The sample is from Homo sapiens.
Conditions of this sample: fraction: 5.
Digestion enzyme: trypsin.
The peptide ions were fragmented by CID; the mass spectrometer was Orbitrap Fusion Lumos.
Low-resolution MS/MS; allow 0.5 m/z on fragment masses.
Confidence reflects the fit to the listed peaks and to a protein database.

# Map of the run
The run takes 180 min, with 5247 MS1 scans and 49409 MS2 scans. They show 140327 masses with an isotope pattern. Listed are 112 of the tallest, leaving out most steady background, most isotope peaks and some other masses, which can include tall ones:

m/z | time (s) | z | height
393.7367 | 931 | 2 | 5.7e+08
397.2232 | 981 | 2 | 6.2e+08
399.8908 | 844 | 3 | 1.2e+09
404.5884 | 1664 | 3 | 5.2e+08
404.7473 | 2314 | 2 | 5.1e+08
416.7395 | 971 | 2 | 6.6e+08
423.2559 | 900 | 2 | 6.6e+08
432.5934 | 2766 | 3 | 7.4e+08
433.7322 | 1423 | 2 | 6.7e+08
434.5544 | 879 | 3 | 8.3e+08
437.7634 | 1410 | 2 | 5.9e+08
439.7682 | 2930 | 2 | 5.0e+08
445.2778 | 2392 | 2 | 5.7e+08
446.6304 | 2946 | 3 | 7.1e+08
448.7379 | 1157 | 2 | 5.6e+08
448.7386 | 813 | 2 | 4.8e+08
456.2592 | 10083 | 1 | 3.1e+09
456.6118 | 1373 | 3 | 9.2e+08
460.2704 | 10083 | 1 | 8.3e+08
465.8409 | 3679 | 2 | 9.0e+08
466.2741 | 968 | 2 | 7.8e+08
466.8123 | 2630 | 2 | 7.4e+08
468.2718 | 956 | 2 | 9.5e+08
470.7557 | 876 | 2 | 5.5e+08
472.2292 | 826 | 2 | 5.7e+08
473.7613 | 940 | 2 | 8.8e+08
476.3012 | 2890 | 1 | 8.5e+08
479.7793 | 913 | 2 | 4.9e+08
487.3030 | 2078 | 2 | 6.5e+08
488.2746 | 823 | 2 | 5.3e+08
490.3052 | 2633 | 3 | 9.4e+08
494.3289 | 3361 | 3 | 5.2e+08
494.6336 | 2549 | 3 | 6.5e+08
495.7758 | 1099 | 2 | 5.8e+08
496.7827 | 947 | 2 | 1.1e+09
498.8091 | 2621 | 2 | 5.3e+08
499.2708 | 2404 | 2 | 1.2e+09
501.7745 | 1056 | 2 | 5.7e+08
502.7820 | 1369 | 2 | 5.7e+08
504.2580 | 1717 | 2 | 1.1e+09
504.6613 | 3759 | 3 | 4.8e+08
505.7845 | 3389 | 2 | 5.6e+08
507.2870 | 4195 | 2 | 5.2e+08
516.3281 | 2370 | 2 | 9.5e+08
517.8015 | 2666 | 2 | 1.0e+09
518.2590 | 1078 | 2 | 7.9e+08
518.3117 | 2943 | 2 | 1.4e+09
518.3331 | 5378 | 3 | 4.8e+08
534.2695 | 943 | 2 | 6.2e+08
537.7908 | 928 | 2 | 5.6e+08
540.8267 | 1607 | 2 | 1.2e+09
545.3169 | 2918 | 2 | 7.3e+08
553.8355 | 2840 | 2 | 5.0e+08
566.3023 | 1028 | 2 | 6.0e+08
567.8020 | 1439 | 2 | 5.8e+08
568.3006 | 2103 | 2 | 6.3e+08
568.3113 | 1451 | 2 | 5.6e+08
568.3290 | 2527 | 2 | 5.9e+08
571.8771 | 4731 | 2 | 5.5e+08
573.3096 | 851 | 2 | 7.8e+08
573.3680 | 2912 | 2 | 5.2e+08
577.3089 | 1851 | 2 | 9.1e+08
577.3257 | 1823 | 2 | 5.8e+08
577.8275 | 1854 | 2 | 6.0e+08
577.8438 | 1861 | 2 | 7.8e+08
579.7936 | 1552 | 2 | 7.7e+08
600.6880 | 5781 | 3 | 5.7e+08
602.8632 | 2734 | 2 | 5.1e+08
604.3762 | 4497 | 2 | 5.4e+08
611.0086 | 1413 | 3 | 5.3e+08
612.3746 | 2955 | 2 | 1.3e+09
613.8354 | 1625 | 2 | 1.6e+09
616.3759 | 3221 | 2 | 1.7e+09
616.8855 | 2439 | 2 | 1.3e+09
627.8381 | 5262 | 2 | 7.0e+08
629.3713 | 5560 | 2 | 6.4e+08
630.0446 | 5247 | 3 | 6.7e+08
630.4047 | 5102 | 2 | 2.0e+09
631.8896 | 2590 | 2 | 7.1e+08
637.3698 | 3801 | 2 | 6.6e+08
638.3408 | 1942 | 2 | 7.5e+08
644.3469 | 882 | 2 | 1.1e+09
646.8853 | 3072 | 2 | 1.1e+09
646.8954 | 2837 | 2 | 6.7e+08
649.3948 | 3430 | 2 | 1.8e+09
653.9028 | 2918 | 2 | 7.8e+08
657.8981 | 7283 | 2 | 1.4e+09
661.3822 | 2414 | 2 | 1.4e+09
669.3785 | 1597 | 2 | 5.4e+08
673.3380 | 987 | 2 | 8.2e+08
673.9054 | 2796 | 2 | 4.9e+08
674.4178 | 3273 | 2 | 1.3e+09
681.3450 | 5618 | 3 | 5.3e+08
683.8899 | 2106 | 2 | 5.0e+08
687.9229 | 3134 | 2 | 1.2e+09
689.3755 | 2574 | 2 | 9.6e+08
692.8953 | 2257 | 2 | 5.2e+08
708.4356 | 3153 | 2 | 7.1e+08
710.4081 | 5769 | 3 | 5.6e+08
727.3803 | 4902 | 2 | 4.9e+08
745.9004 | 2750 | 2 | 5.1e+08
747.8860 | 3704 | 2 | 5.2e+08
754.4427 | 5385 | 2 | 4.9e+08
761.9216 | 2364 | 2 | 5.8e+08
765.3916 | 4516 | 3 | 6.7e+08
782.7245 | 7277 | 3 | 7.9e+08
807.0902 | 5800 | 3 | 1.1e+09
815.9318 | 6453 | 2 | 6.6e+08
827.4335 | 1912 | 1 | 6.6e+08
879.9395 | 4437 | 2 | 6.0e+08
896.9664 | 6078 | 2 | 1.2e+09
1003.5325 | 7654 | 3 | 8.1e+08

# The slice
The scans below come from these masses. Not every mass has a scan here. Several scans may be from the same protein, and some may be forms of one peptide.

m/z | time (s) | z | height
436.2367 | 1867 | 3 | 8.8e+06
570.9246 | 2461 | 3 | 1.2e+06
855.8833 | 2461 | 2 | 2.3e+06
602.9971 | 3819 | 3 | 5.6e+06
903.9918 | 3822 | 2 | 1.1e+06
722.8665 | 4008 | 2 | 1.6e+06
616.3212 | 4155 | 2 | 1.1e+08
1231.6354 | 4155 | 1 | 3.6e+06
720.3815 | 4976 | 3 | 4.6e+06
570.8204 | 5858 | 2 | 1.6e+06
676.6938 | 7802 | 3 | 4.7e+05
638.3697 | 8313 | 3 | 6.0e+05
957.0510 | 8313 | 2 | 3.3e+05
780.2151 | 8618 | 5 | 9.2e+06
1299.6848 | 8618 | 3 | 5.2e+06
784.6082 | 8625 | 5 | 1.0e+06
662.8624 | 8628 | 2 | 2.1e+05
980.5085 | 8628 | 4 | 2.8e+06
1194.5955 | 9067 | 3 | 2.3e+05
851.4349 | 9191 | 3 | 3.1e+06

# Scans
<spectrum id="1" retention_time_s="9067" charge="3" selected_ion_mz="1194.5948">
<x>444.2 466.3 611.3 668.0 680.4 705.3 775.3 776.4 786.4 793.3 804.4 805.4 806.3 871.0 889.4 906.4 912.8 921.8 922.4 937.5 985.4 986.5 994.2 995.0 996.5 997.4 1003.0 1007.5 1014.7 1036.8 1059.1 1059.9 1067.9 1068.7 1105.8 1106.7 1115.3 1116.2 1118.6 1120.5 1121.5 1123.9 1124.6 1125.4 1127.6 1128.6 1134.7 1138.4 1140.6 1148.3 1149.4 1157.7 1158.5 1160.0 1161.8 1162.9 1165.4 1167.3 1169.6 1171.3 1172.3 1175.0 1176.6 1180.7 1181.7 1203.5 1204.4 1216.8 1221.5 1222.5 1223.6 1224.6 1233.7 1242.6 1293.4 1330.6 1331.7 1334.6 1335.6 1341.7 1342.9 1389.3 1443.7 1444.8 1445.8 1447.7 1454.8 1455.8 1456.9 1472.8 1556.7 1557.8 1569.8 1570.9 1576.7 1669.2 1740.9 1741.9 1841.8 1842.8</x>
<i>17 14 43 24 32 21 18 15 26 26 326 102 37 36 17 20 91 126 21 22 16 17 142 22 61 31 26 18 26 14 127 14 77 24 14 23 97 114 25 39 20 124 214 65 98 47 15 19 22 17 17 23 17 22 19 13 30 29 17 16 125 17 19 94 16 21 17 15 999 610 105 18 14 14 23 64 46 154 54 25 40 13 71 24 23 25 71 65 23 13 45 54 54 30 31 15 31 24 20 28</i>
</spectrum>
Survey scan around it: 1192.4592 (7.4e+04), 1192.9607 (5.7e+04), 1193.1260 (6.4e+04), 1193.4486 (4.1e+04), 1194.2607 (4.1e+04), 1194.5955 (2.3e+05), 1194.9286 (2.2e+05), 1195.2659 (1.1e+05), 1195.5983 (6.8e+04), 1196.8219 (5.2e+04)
Ions assigned:
1221.5 → y(12)
1222.5 → y(12) M+1
804.4 → b(5)
1334.6 → y(13)
994.2 → b(16)-H2O++
921.8 → b(15)++
1123.9 → b(18)++
805.4 → b(5) M+1
1127.6 → b(8)
1115.3 → b(18)-H2O++
1180.7 → b(19)++
912.8 → b(15)-H2O++ or y(17)-NH3++
1454.8 → b(11)
1455.8 → b(11) M+1
1335.6 → y(13) M+1
1569.8 → b(12)
1128.6 → b(8) M+1
611.3 → y(12)++
1120.5 → y(21)++
1740.9 → b(14)
1576.7 → y(15)
1570.9 → b(12) M+1
1014.7 → b(7)
786.4 → b(5)-H2O
1003.0 → b(16)++
1447.7 → y(14)
1341.7 → b(10)
668.0 → y(13)++
1741.9 → b(14) M+1
1293.4 → b(21)++
1203.5 → y(12)-H2O
705.3 → b(4)
922.4 → y(9)-NH3
1204.4 → y(12)-H2O M+1
ID: [TMT6plex]-TIC[Carbamidomethyl]TVPLIDVIN[Deamidated]GNTYEIIPQGGGDEDGYAR as its M+1 isotope
Conf.: 0.85
Next best: something unlisted (0.15)

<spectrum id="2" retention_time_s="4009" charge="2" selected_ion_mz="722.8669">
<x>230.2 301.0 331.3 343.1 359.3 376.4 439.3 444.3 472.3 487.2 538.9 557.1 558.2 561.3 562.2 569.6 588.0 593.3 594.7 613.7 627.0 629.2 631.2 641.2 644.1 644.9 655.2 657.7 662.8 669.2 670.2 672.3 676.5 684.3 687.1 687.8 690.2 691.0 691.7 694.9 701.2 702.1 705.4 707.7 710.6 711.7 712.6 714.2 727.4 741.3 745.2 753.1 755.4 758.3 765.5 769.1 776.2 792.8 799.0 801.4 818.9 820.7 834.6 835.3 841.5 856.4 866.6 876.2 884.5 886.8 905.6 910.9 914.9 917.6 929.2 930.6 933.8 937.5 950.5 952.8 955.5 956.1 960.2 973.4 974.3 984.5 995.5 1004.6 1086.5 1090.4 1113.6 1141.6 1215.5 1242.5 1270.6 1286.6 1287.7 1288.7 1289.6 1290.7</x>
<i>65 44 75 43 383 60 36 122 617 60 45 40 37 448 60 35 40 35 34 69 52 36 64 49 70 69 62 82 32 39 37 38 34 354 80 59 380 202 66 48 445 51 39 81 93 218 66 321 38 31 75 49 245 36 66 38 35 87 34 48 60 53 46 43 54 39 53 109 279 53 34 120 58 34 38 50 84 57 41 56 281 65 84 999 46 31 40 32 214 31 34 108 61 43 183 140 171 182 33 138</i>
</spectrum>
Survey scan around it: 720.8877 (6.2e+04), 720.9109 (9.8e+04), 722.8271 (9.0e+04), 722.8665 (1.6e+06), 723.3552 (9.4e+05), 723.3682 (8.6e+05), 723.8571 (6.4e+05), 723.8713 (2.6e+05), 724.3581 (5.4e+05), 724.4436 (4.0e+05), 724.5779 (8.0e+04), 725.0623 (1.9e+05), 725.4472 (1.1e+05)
Ions assigned:
973.4 → y(8)
472.3 → b(2)
561.3 → y(4)
359.3 → b(1)
690.2 → y(5)
714.2 → p-H2O++
955.5 → b(7)
884.5 → b(6)
755.4 → b(5)
1086.5 → y(9)
1270.6 → b(9)
444.3 → a(2)
876.2 → y(7)
1141.6 → b(8)
331.3 → a(1)
562.2 → y(4) M+1
937.5 → b(7)-H2O
801.4 → y(6)-H2O
974.3 → y(8) M+1
856.4 → a(6)
727.4 → a(5)
672.3 → y(5)-H2O
ID: [TMT6plex]-ELPGEEAWER
Conf.: 0.99

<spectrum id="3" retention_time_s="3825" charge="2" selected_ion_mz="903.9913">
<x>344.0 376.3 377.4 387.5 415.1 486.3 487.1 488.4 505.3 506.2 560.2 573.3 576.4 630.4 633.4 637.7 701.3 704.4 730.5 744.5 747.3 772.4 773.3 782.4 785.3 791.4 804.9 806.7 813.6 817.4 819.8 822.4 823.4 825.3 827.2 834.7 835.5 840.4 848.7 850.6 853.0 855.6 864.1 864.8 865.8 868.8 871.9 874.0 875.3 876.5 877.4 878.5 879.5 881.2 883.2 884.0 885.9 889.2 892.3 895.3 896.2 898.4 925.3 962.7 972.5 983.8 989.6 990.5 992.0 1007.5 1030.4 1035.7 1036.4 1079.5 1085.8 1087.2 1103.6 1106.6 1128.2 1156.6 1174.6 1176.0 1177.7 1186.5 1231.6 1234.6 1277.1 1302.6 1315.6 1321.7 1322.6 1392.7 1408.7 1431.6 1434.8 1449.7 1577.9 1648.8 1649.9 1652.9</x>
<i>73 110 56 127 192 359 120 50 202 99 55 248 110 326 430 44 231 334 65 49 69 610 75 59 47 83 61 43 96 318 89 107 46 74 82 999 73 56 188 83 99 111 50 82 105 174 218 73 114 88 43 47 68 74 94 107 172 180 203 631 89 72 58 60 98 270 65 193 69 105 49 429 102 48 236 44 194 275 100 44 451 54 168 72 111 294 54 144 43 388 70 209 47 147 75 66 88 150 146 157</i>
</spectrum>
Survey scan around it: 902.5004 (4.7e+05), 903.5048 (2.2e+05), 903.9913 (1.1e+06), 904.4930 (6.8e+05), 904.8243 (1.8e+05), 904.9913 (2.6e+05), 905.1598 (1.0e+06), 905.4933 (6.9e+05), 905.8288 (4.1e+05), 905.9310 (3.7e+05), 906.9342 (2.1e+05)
Ions assigned:
895.3 → p-H2O++
772.4 → b(7)
1174.6 → b(11)
633.4 → y(4)
1035.7 → y(8)
1321.7 → y(12)
486.3 → b(3)
704.4 → y(5)
630.4 → b(5)
817.4 → y(6)
1234.6 → y(11)
1106.6 → y(9)
573.3 → b(4)
701.3 → b(6)
1392.7 → y(13)
505.3 → y(2)
1103.6 → b(10)
990.5 → b(9)
1177.7 → y(10)
1431.6 → b(14)
1302.6 → b(13)
1231.6 → b(12)
576.4 → y(3)
376.3 → y(1)
972.5 → b(9)-H2O
773.3 → b(7) M+1
1322.6 → y(12) M+1
488.4 → y(2)-NH3
744.5 → a(7)
1156.6 → b(11)-H2O
ID: [TMT6plex]-NAASGAAMSLAGAEK[TMT6plex]
Conf.: 0.99

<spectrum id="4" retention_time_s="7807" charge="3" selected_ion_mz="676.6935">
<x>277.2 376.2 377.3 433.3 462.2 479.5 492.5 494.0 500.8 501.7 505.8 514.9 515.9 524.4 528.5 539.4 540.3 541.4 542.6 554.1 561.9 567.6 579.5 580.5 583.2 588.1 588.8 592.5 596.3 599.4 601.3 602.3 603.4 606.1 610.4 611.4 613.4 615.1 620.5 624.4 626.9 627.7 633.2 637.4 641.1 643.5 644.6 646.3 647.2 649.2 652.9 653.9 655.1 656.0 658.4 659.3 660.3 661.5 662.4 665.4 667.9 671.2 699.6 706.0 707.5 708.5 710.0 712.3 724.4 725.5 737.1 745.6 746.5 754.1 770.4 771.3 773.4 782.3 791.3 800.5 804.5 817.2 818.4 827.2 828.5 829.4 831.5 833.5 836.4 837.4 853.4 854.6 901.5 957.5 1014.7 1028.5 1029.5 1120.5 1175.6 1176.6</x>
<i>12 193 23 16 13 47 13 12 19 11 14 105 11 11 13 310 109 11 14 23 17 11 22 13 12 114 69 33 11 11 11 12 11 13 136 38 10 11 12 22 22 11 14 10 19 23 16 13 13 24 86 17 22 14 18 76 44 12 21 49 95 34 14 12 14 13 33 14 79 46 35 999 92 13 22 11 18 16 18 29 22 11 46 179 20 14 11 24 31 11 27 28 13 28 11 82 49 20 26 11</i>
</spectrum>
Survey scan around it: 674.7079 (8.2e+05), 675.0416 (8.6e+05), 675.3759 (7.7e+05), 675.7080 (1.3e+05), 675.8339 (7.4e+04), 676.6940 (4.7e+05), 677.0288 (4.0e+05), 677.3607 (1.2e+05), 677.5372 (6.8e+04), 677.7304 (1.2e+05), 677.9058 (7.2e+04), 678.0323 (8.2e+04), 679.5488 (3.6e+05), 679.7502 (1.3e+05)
Ions assigned:
745.6 → b(11)++
539.4 → y(2)
376.2 → y(1)
827.2 → b(12)++
610.4 → y(3)
588.1 → b(8)++
540.3 → y(2) M+1
514.9 → b(7)++
652.9 → b(9)++
1028.5 → b(7)
724.4 → y(4)
665.4 → y(9)++
1029.5 → b(7) M+1
479.5 → b(6)++
725.5 → y(4) M+1
611.4 → y(3) M+1
710.0 → b(10)++
957.5 → b(6)
853.4 → y(5)
1175.6 → b(8)
377.3 → y(1) M+1
770.4 → y(11)-H2O++
579.5 → b(8)-H2O++
1176.6 → b(8) M+1
ID: [TMT6plex]-LQDLEEAFENAYK[TMT6plex]
Conf.: 0.99

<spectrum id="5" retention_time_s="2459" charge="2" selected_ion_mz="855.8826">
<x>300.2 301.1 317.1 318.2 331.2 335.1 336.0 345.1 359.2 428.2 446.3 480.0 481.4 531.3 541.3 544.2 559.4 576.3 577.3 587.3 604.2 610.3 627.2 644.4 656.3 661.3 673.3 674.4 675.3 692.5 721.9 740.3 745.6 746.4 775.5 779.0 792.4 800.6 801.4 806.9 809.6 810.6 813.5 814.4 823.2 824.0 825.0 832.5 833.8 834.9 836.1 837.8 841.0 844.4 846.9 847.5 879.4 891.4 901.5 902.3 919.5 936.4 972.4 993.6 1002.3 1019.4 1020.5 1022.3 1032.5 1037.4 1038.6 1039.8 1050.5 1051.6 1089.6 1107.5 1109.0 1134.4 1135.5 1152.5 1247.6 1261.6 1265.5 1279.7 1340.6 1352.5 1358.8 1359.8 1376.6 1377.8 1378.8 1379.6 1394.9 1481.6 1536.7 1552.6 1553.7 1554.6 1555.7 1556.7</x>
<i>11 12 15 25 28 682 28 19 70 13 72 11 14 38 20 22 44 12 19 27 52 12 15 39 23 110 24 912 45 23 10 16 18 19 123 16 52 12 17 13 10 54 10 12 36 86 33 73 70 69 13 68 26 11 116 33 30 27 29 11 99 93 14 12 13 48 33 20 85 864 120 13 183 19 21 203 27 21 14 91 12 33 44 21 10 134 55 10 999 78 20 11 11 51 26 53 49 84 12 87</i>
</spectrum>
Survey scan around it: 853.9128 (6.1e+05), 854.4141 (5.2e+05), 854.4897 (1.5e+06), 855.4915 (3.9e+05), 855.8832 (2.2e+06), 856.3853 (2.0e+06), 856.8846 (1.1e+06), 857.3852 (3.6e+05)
Ions assigned:
1376.6 → b(12)
674.4 → b(4)
1037.4 → y(10)
335.1 → y(2)
1107.5 → b(9)
1050.5 → b(8)
1352.5 → y(13)
775.5 → b(5)
1038.6 → y(10) M+1
846.9 → p-H2O++
661.3 → y(6)
919.5 → b(7)
936.4 → y(9)
1152.5 → y(11)
1032.5 → b(8)-H2O
1377.8 → b(12) M+1
832.5 → b(6)
446.3 → b(2)
359.2 → b(1)
1358.8 → b(12)-H2O
604.2 → y(5)
792.4 → y(7)
1019.4 → y(10)-H2O
675.3 → b(4) M+1
1265.5 → y(12)
559.4 → b(3)
531.3 → a(3)
1261.6 → b(11)
879.4 → y(8)
901.5 → b(7)-H2O
331.2 → a(1)
587.3 → y(5)-NH3
891.4 → a(7)
1536.7 → b(13)
318.2 → y(2)-NH3
656.3 → b(4)-H2O
1089.6 → b(9)-H2O
1134.4 → y(11)-H2O
1051.6 → b(8) M+1
902.3 → b(7)-H2O M+1
1359.8 → b(12)-H2O M+1
ID: [TMT6plex]-ESLDTGSMGPGDC[Carbamidomethyl]R
Conf.: 0.99

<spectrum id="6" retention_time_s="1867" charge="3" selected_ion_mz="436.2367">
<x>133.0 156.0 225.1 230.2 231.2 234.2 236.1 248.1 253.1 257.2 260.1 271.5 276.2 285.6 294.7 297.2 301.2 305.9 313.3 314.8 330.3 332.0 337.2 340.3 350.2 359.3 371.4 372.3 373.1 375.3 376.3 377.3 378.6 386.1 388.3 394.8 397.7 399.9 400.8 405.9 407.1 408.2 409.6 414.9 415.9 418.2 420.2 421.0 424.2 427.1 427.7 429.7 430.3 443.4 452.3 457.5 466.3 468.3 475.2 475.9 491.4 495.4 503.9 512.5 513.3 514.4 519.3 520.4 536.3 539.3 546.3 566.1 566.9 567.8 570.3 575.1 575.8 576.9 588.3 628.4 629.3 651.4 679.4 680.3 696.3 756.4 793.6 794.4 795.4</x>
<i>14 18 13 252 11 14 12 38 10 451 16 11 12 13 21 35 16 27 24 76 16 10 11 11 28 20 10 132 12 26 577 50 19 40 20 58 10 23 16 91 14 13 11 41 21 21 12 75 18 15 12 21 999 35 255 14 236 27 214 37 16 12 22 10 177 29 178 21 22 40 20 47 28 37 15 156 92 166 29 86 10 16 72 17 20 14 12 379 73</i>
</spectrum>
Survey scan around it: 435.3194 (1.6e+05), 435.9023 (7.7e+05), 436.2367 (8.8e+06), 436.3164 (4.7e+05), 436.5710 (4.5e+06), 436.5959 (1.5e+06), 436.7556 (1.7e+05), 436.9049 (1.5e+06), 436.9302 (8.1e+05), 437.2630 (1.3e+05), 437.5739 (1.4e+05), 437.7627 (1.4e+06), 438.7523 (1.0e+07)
Ions assigned:
430.3 → p-H2O+++
376.3 → y(1)
257.2 → y(2)++
794.4 → b(5)
466.3 → b(6)++
519.3 → b(3)
513.3 → y(2)
372.3 → b(2)
628.4 → y(3)
314.8 → y(3)++
795.4 → b(5) M+1
679.4 → b(4)
394.8 → y(4)++
377.3 → y(1) M+1
514.4 → y(2) M+1
468.3 → y(5)++
503.9 → y(6)++
520.4 → b(3) M+1
680.3 → b(4) M+1
373.1 → b(2) M+1
629.3 → y(3) M+1
ID: [TMT6plex]-AAFC[Carbamidomethyl]DHK[TMT6plex]
Conf.: 0.99

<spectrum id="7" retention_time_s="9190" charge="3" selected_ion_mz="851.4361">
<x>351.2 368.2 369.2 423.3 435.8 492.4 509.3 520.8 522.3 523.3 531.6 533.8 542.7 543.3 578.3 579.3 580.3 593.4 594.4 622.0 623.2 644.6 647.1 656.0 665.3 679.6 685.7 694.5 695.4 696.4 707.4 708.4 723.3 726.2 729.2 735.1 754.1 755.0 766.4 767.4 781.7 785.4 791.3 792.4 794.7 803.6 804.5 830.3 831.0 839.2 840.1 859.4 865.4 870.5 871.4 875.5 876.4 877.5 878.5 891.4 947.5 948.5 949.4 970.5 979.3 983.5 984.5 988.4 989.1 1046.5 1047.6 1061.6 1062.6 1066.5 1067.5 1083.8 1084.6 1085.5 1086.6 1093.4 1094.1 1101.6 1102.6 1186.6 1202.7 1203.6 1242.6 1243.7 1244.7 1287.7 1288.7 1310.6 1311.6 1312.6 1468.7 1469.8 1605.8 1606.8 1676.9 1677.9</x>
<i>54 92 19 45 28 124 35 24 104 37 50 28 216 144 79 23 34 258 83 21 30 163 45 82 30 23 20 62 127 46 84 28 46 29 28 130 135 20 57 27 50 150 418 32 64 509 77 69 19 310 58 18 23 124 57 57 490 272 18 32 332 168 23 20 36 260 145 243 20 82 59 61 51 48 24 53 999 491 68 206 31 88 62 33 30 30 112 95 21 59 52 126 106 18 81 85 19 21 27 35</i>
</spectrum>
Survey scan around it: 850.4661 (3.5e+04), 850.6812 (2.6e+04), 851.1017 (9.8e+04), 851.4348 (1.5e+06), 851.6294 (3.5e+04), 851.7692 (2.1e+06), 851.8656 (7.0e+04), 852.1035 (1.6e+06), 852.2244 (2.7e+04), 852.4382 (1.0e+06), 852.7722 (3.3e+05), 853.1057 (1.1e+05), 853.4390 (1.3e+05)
Ions assigned: nothing assigned
ID: unassigned

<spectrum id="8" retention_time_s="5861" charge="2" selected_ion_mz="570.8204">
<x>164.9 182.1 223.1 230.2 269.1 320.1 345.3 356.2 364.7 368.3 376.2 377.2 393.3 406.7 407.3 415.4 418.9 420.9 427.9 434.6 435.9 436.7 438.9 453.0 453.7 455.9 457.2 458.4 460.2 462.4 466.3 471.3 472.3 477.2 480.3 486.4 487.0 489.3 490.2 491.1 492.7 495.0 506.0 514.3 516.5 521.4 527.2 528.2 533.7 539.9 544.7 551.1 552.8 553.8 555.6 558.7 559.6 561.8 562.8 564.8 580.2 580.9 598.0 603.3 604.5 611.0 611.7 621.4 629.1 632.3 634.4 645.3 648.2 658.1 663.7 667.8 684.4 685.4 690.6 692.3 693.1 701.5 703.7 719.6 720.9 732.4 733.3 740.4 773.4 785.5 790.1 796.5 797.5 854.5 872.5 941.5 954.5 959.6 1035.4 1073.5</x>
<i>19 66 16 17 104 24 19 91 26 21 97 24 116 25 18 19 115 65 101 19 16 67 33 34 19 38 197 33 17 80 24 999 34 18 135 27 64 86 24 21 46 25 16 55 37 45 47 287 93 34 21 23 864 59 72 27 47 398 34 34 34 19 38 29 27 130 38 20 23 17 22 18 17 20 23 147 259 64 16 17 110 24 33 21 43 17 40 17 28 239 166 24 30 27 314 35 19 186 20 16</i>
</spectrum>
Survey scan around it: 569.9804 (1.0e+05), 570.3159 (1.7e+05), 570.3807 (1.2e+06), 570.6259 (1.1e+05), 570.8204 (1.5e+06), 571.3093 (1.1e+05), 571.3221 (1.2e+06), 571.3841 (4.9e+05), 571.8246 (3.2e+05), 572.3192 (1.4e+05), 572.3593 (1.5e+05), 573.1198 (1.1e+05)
Ions assigned:
561.8 → p-H2O++
872.5 → b(6)
684.4 → b(4)
785.5 → b(5)
457.2 → y(4)
959.6 → b(7)
269.1 → y(2)
356.2 → y(3)
182.1 → y(1)
685.4 → b(4) M+1
941.5 → b(7)-H2O
854.5 → b(6)-H2O
796.5 → y(7)
ID: [TMT6plex]-DLLLTSSY
Conf.: 0.99

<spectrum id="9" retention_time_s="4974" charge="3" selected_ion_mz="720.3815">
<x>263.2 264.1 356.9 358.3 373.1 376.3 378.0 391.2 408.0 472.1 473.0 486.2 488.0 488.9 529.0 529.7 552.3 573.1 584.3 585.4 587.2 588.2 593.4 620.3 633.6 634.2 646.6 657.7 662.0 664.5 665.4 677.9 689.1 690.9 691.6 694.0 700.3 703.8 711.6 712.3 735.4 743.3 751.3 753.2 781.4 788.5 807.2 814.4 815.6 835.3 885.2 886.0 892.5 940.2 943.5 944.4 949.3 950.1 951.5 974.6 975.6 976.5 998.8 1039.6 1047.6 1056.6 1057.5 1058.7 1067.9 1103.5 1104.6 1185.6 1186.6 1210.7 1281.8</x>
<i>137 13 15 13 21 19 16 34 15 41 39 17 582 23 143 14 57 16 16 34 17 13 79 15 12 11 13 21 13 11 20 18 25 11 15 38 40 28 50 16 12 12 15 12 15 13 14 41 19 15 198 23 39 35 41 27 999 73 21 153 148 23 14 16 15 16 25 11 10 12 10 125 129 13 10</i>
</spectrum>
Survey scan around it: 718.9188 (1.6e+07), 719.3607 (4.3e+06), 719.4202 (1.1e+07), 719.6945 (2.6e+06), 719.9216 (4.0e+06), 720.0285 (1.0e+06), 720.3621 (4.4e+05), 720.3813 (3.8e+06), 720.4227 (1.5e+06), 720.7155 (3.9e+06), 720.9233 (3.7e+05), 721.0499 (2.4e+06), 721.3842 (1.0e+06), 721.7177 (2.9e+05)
Ions assigned:
949.3 → b(12)++
488.0 → y(6)++
885.2 → b(11)++
974.6 → y(6)
529.0 → b(7)++
263.2 → y(2)
1185.6 → b(8)
593.4 → b(8)++
552.3 → y(7)++
943.5 → b(6)
814.4 → b(5)
700.3 → b(4)
391.2 → y(3)
944.4 → b(6) M+1
373.1 → y(3)-H2O
ID: [TMT6plex]-EVELNELEPEK[TMT6plex]QPM[Oxidation]
Conf.: 0.99

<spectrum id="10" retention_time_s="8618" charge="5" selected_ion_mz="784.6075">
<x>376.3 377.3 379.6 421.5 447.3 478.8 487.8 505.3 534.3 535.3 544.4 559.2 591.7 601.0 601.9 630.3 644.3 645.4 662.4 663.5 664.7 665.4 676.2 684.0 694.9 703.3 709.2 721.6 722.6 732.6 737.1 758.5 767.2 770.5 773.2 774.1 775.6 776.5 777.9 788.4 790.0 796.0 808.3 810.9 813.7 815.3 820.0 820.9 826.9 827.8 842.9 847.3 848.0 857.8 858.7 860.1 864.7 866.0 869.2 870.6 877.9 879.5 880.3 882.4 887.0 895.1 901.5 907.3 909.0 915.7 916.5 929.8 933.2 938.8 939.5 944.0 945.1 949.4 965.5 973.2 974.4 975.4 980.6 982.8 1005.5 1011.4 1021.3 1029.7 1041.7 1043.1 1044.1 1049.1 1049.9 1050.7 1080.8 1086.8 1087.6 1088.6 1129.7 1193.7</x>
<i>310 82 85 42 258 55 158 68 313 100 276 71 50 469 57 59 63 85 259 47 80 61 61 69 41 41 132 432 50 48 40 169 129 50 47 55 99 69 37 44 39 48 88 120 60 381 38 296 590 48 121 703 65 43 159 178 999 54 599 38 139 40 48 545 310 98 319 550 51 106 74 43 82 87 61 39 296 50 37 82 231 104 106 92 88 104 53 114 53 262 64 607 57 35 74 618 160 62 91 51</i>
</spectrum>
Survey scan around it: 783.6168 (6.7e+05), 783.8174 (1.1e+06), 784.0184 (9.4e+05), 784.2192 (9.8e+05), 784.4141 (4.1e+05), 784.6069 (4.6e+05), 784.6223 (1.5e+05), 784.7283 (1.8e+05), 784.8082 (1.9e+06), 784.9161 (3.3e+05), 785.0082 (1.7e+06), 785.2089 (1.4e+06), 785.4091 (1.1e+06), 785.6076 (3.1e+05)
Ions assigned:
864.7 → y(19)+++
826.9 → y(18)+++
907.3 → y(20)+++
721.6 → b(11)++
534.3 → y(3)
376.3 → y(1)
945.1 → y(21)+++
544.4 → b(8)++
662.4 → y(4)
447.3 → y(2)
974.4 → b(7)
758.5 → y(5)-NH3 or b(5)
975.4 → b(7) M+1
535.3 → y(3) M+1
775.6 → y(5)
982.8 → y(22)+++
645.4 → y(4)-NH3
377.3 → y(1) M+1
559.2 → b(3)
644.3 → y(4)-H2O
630.3 → b(4)
663.5 → y(4) M+1
ID: [TMT6plex]-DDVAQTDLLQIDPNFGSK[TMT6plex]EDFDSLLQSAK[TMT6plex], carrying a sodium ion in place of a proton (+21.982 Da) at an undetermined site
Conf.: 0.90

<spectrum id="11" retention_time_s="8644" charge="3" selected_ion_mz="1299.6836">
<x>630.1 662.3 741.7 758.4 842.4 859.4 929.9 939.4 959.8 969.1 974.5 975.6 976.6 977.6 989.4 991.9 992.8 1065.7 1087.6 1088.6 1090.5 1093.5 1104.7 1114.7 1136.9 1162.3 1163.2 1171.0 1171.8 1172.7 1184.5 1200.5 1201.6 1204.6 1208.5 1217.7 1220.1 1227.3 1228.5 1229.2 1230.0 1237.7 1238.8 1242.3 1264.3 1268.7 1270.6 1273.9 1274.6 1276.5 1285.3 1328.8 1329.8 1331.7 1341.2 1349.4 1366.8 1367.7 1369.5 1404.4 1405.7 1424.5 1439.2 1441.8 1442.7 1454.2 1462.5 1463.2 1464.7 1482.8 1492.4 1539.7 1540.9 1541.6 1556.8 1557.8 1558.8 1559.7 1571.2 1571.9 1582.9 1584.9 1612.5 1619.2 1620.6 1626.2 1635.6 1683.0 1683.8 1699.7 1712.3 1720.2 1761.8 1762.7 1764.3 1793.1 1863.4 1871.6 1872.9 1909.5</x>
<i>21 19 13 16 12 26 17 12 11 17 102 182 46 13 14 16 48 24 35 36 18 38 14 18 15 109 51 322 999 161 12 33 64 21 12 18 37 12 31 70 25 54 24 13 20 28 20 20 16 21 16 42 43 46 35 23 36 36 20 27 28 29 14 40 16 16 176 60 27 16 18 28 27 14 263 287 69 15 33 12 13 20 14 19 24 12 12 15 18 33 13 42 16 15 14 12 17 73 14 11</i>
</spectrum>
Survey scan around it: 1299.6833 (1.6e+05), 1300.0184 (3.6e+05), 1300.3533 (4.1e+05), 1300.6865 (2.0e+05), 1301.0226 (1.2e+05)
Ions assigned:
1171.0 → y(17)++
1557.8 → b(12) M+1
1556.8 → b(12)
975.6 → y(7)
1462.5 → y(22)++
1162.3 → y(17)-H2O++
974.5 → b(7)
1237.7 → y(9)
976.6 → y(7) M+1
1329.8 → b(10) M+1
1328.8 → b(10)
1441.8 → b(11)
1087.6 → b(8)
1539.7 → b(12)-NH3
1405.7 → y(21)++
1540.9 → b(12)-NH3 M+1
1404.4 → b(21)++
859.4 → b(6)
1065.7 → y(15)++
1238.8 → y(9) M+1
1349.4 → y(20)++
1264.3 → b(19)-H2O++
1442.7 → b(11) M+1
ID: [TMT6plex]-DDVAQTDLLQIDPNFGSK[TMT6plex]EDFDSLLQSAK[TMT6plex]
Conf.: 0.99

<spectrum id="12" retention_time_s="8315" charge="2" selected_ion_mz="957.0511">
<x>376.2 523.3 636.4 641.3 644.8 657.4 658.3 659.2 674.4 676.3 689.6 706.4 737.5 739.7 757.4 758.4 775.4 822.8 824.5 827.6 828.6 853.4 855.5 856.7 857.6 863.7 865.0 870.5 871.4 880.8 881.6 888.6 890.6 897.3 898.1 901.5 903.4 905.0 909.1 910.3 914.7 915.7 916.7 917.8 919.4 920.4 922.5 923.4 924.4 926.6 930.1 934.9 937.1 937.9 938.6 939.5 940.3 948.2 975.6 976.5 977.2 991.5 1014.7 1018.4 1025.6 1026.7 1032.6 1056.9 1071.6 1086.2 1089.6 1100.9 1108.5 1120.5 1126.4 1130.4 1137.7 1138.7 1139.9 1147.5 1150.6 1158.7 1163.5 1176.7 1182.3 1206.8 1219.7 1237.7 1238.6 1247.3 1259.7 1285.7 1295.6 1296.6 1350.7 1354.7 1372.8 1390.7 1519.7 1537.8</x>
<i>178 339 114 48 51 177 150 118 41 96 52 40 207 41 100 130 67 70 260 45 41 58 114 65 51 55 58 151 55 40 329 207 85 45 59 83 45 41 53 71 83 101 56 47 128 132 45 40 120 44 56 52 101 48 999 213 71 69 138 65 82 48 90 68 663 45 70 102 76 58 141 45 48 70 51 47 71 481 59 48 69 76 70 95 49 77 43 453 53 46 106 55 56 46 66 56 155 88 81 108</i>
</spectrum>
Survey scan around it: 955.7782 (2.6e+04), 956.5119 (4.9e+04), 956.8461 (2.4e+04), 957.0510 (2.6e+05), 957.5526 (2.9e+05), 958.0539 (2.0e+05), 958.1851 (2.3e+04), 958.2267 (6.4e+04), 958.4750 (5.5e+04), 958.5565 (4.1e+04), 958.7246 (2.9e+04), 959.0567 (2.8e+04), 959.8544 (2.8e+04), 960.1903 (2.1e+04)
Ions assigned:
938.6 → y(7)
1025.6 → y(8)
1138.7 → y(9)
1237.7 → y(10)
523.3 → y(2)
881.6 → y(6)
824.5 → y(5)
939.5 → y(7) M+1
888.6 → b(8)
737.5 → y(4)
376.2 → y(1)
1372.8 → b(14)-H2O
870.5 → b(8)-H2O
1089.6 → b(11)
975.6 → b(9)
758.4 → b(7)-NH3
636.4 → y(3)
1537.8 → b(15)
1259.7 → b(13)-H2O
757.4 → b(7)-H2O
676.3 → b(6)
1176.7 → b(12)
1390.7 → b(14)
1071.6 → b(11)-H2O
1158.7 → b(12)-H2O
1032.6 → b(10)
775.4 → b(7)
976.5 → b(9) M+1
1238.6 → y(10) M+1
1026.7 → y(8) M+1
1219.7 → y(10)-H2O
ID: TLFSNIVLSGGSTLFK[TMT6plex]
Conf.: 0.99

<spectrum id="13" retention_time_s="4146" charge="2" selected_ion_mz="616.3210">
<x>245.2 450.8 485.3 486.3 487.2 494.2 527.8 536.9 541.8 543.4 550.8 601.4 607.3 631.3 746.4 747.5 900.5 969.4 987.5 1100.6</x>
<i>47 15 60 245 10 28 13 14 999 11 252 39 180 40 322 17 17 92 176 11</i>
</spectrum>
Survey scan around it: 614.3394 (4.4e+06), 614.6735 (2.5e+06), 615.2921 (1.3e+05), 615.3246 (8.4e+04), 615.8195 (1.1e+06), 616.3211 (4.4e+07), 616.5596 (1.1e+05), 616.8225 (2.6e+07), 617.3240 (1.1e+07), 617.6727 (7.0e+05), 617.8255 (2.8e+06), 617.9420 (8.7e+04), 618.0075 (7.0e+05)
Ions assigned:
746.4 → b(5)
486.3 → y(5)
607.3 → p-H2O++
987.5 → b(8)
969.4 → b(8)-H2O
485.3 → b(3)-NH3
245.2 → y(2)
631.3 → b(4)
601.4 → y(6)
900.5 → b(7)
747.5 → b(5) M+1
1100.6 → b(9)
487.2 → y(5) M+1
ID: [TMT6plex]-GQSEDPGSLL
Conf.: 0.99

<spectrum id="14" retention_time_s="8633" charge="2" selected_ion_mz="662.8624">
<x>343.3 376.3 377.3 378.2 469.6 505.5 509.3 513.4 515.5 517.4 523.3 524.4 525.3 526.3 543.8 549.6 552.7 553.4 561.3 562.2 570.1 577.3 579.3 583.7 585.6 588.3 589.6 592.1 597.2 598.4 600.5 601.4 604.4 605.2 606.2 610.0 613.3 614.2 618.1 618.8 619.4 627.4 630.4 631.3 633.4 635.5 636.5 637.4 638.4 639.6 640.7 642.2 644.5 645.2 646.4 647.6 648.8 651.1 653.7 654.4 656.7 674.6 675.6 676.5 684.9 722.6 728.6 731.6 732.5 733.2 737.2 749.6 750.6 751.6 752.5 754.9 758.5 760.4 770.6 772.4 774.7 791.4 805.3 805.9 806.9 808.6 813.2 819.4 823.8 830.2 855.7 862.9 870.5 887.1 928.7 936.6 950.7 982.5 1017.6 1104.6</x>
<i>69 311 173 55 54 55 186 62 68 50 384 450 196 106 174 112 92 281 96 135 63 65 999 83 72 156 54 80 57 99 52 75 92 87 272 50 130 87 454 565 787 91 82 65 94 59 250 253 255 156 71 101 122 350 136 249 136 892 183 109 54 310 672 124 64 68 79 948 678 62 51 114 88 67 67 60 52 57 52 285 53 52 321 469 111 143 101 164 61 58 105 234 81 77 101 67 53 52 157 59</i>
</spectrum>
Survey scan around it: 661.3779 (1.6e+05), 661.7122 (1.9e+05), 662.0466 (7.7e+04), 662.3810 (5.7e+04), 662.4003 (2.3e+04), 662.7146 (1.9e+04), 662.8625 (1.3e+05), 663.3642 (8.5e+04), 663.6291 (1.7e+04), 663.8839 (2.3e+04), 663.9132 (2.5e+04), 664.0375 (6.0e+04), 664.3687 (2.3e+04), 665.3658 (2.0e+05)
Ions assigned:
675.6 → y(6)
772.4 → y(7)
553.4 → b(3)
1017.6 → b(7)
676.5 → y(6) M+1
870.5 → b(6)
343.3 → b(1)
1104.6 → b(8)
982.5 → y(9)
ID: [TMT6plex]-LPLPYGFSAM
Conf.: 0.80
Next best: something unlisted (0.20)

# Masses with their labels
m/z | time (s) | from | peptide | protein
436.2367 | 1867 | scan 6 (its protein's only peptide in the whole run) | [TMT6plex]-AAFC[Carbamidomethyl]DHK[TMT6plex] | RIPK2 (rests on one peptide)
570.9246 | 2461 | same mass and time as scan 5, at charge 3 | [TMT6plex]-ESLDTGSMGPGDC[Carbamidomethyl]R | KHNYN
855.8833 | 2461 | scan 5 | [TMT6plex]-ESLDTGSMGPGDC[Carbamidomethyl]R | KHNYN
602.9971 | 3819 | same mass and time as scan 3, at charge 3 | [TMT6plex]-NAASGAAMSLAGAEK[TMT6plex] | SLC3A2
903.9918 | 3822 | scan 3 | [TMT6plex]-NAASGAAMSLAGAEK[TMT6plex] | SLC3A2
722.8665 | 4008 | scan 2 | [TMT6plex]-ELPGEEAWER | KHNYN
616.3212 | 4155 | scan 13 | [TMT6plex]-GQSEDPGSLL | SLC3A2
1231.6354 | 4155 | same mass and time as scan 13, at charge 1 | [TMT6plex]-GQSEDPGSLL | SLC3A2
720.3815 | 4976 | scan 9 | [TMT6plex]-EVELNELEPEK[TMT6plex]QPM[Oxidation] | SLC3A2
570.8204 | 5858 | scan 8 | [TMT6plex]-DLLLTSSY | SLC3A2
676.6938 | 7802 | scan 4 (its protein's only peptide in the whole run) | [TMT6plex]-LQDLEEAFENAYK[TMT6plex] | MPHOSPH9 (rests on one peptide)
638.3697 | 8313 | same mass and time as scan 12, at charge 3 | TLFSNIVLSGGSTLFK[TMT6plex] | ACTR1A
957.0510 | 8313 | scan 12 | TLFSNIVLSGGSTLFK[TMT6plex] | ACTR1A
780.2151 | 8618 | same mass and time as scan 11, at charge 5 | [TMT6plex]-DDVAQTDLLQIDPNFGSK[TMT6plex]EDFDSLLQSAK[TMT6plex] | SLC3A2
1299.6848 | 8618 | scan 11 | [TMT6plex]-DDVAQTDLLQIDPNFGSK[TMT6plex]EDFDSLLQSAK[TMT6plex] | SLC3A2
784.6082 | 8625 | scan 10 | [TMT6plex]-DDVAQTDLLQIDPNFGSK[TMT6plex]EDFDSLLQSAK[TMT6plex] and a sodium ion in place of a proton (+21.982 Da), position not fixed by the fragments | SLC3A2
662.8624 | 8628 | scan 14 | [TMT6plex]-LPLPYGFSAM (uncertain) | PPM1G, if the peptide is right
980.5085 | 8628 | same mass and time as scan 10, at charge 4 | [TMT6plex]-DDVAQTDLLQIDPNFGSK[TMT6plex]EDFDSLLQSAK[TMT6plex] with a sodium ion in place of a proton (+21.982 Da) (unlocalised) | SLC3A2
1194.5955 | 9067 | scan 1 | [TMT6plex]-TIC[Carbamidomethyl]TVPLIDVIN[Deamidated]GNTYEIIPQGGGDEDGYAR as its M+1 isotope | GALNT7
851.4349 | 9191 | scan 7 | unknown | -

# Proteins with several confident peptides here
- Scans 2 and 5: 2 peptides of Protein KHNYN (KHNYN, O15037). These scans cover residues 233-246 and 274-283 of its 678 residues.
- Scans 3, 8, 9, 10, 11 and 13: 5 peptides of Amino acid transporter heavy chain SLC3A2 (SLC3A2, P08195). These scans cover residues 112-140, 270-298, 397-404 and 511-520 of its 630 residues.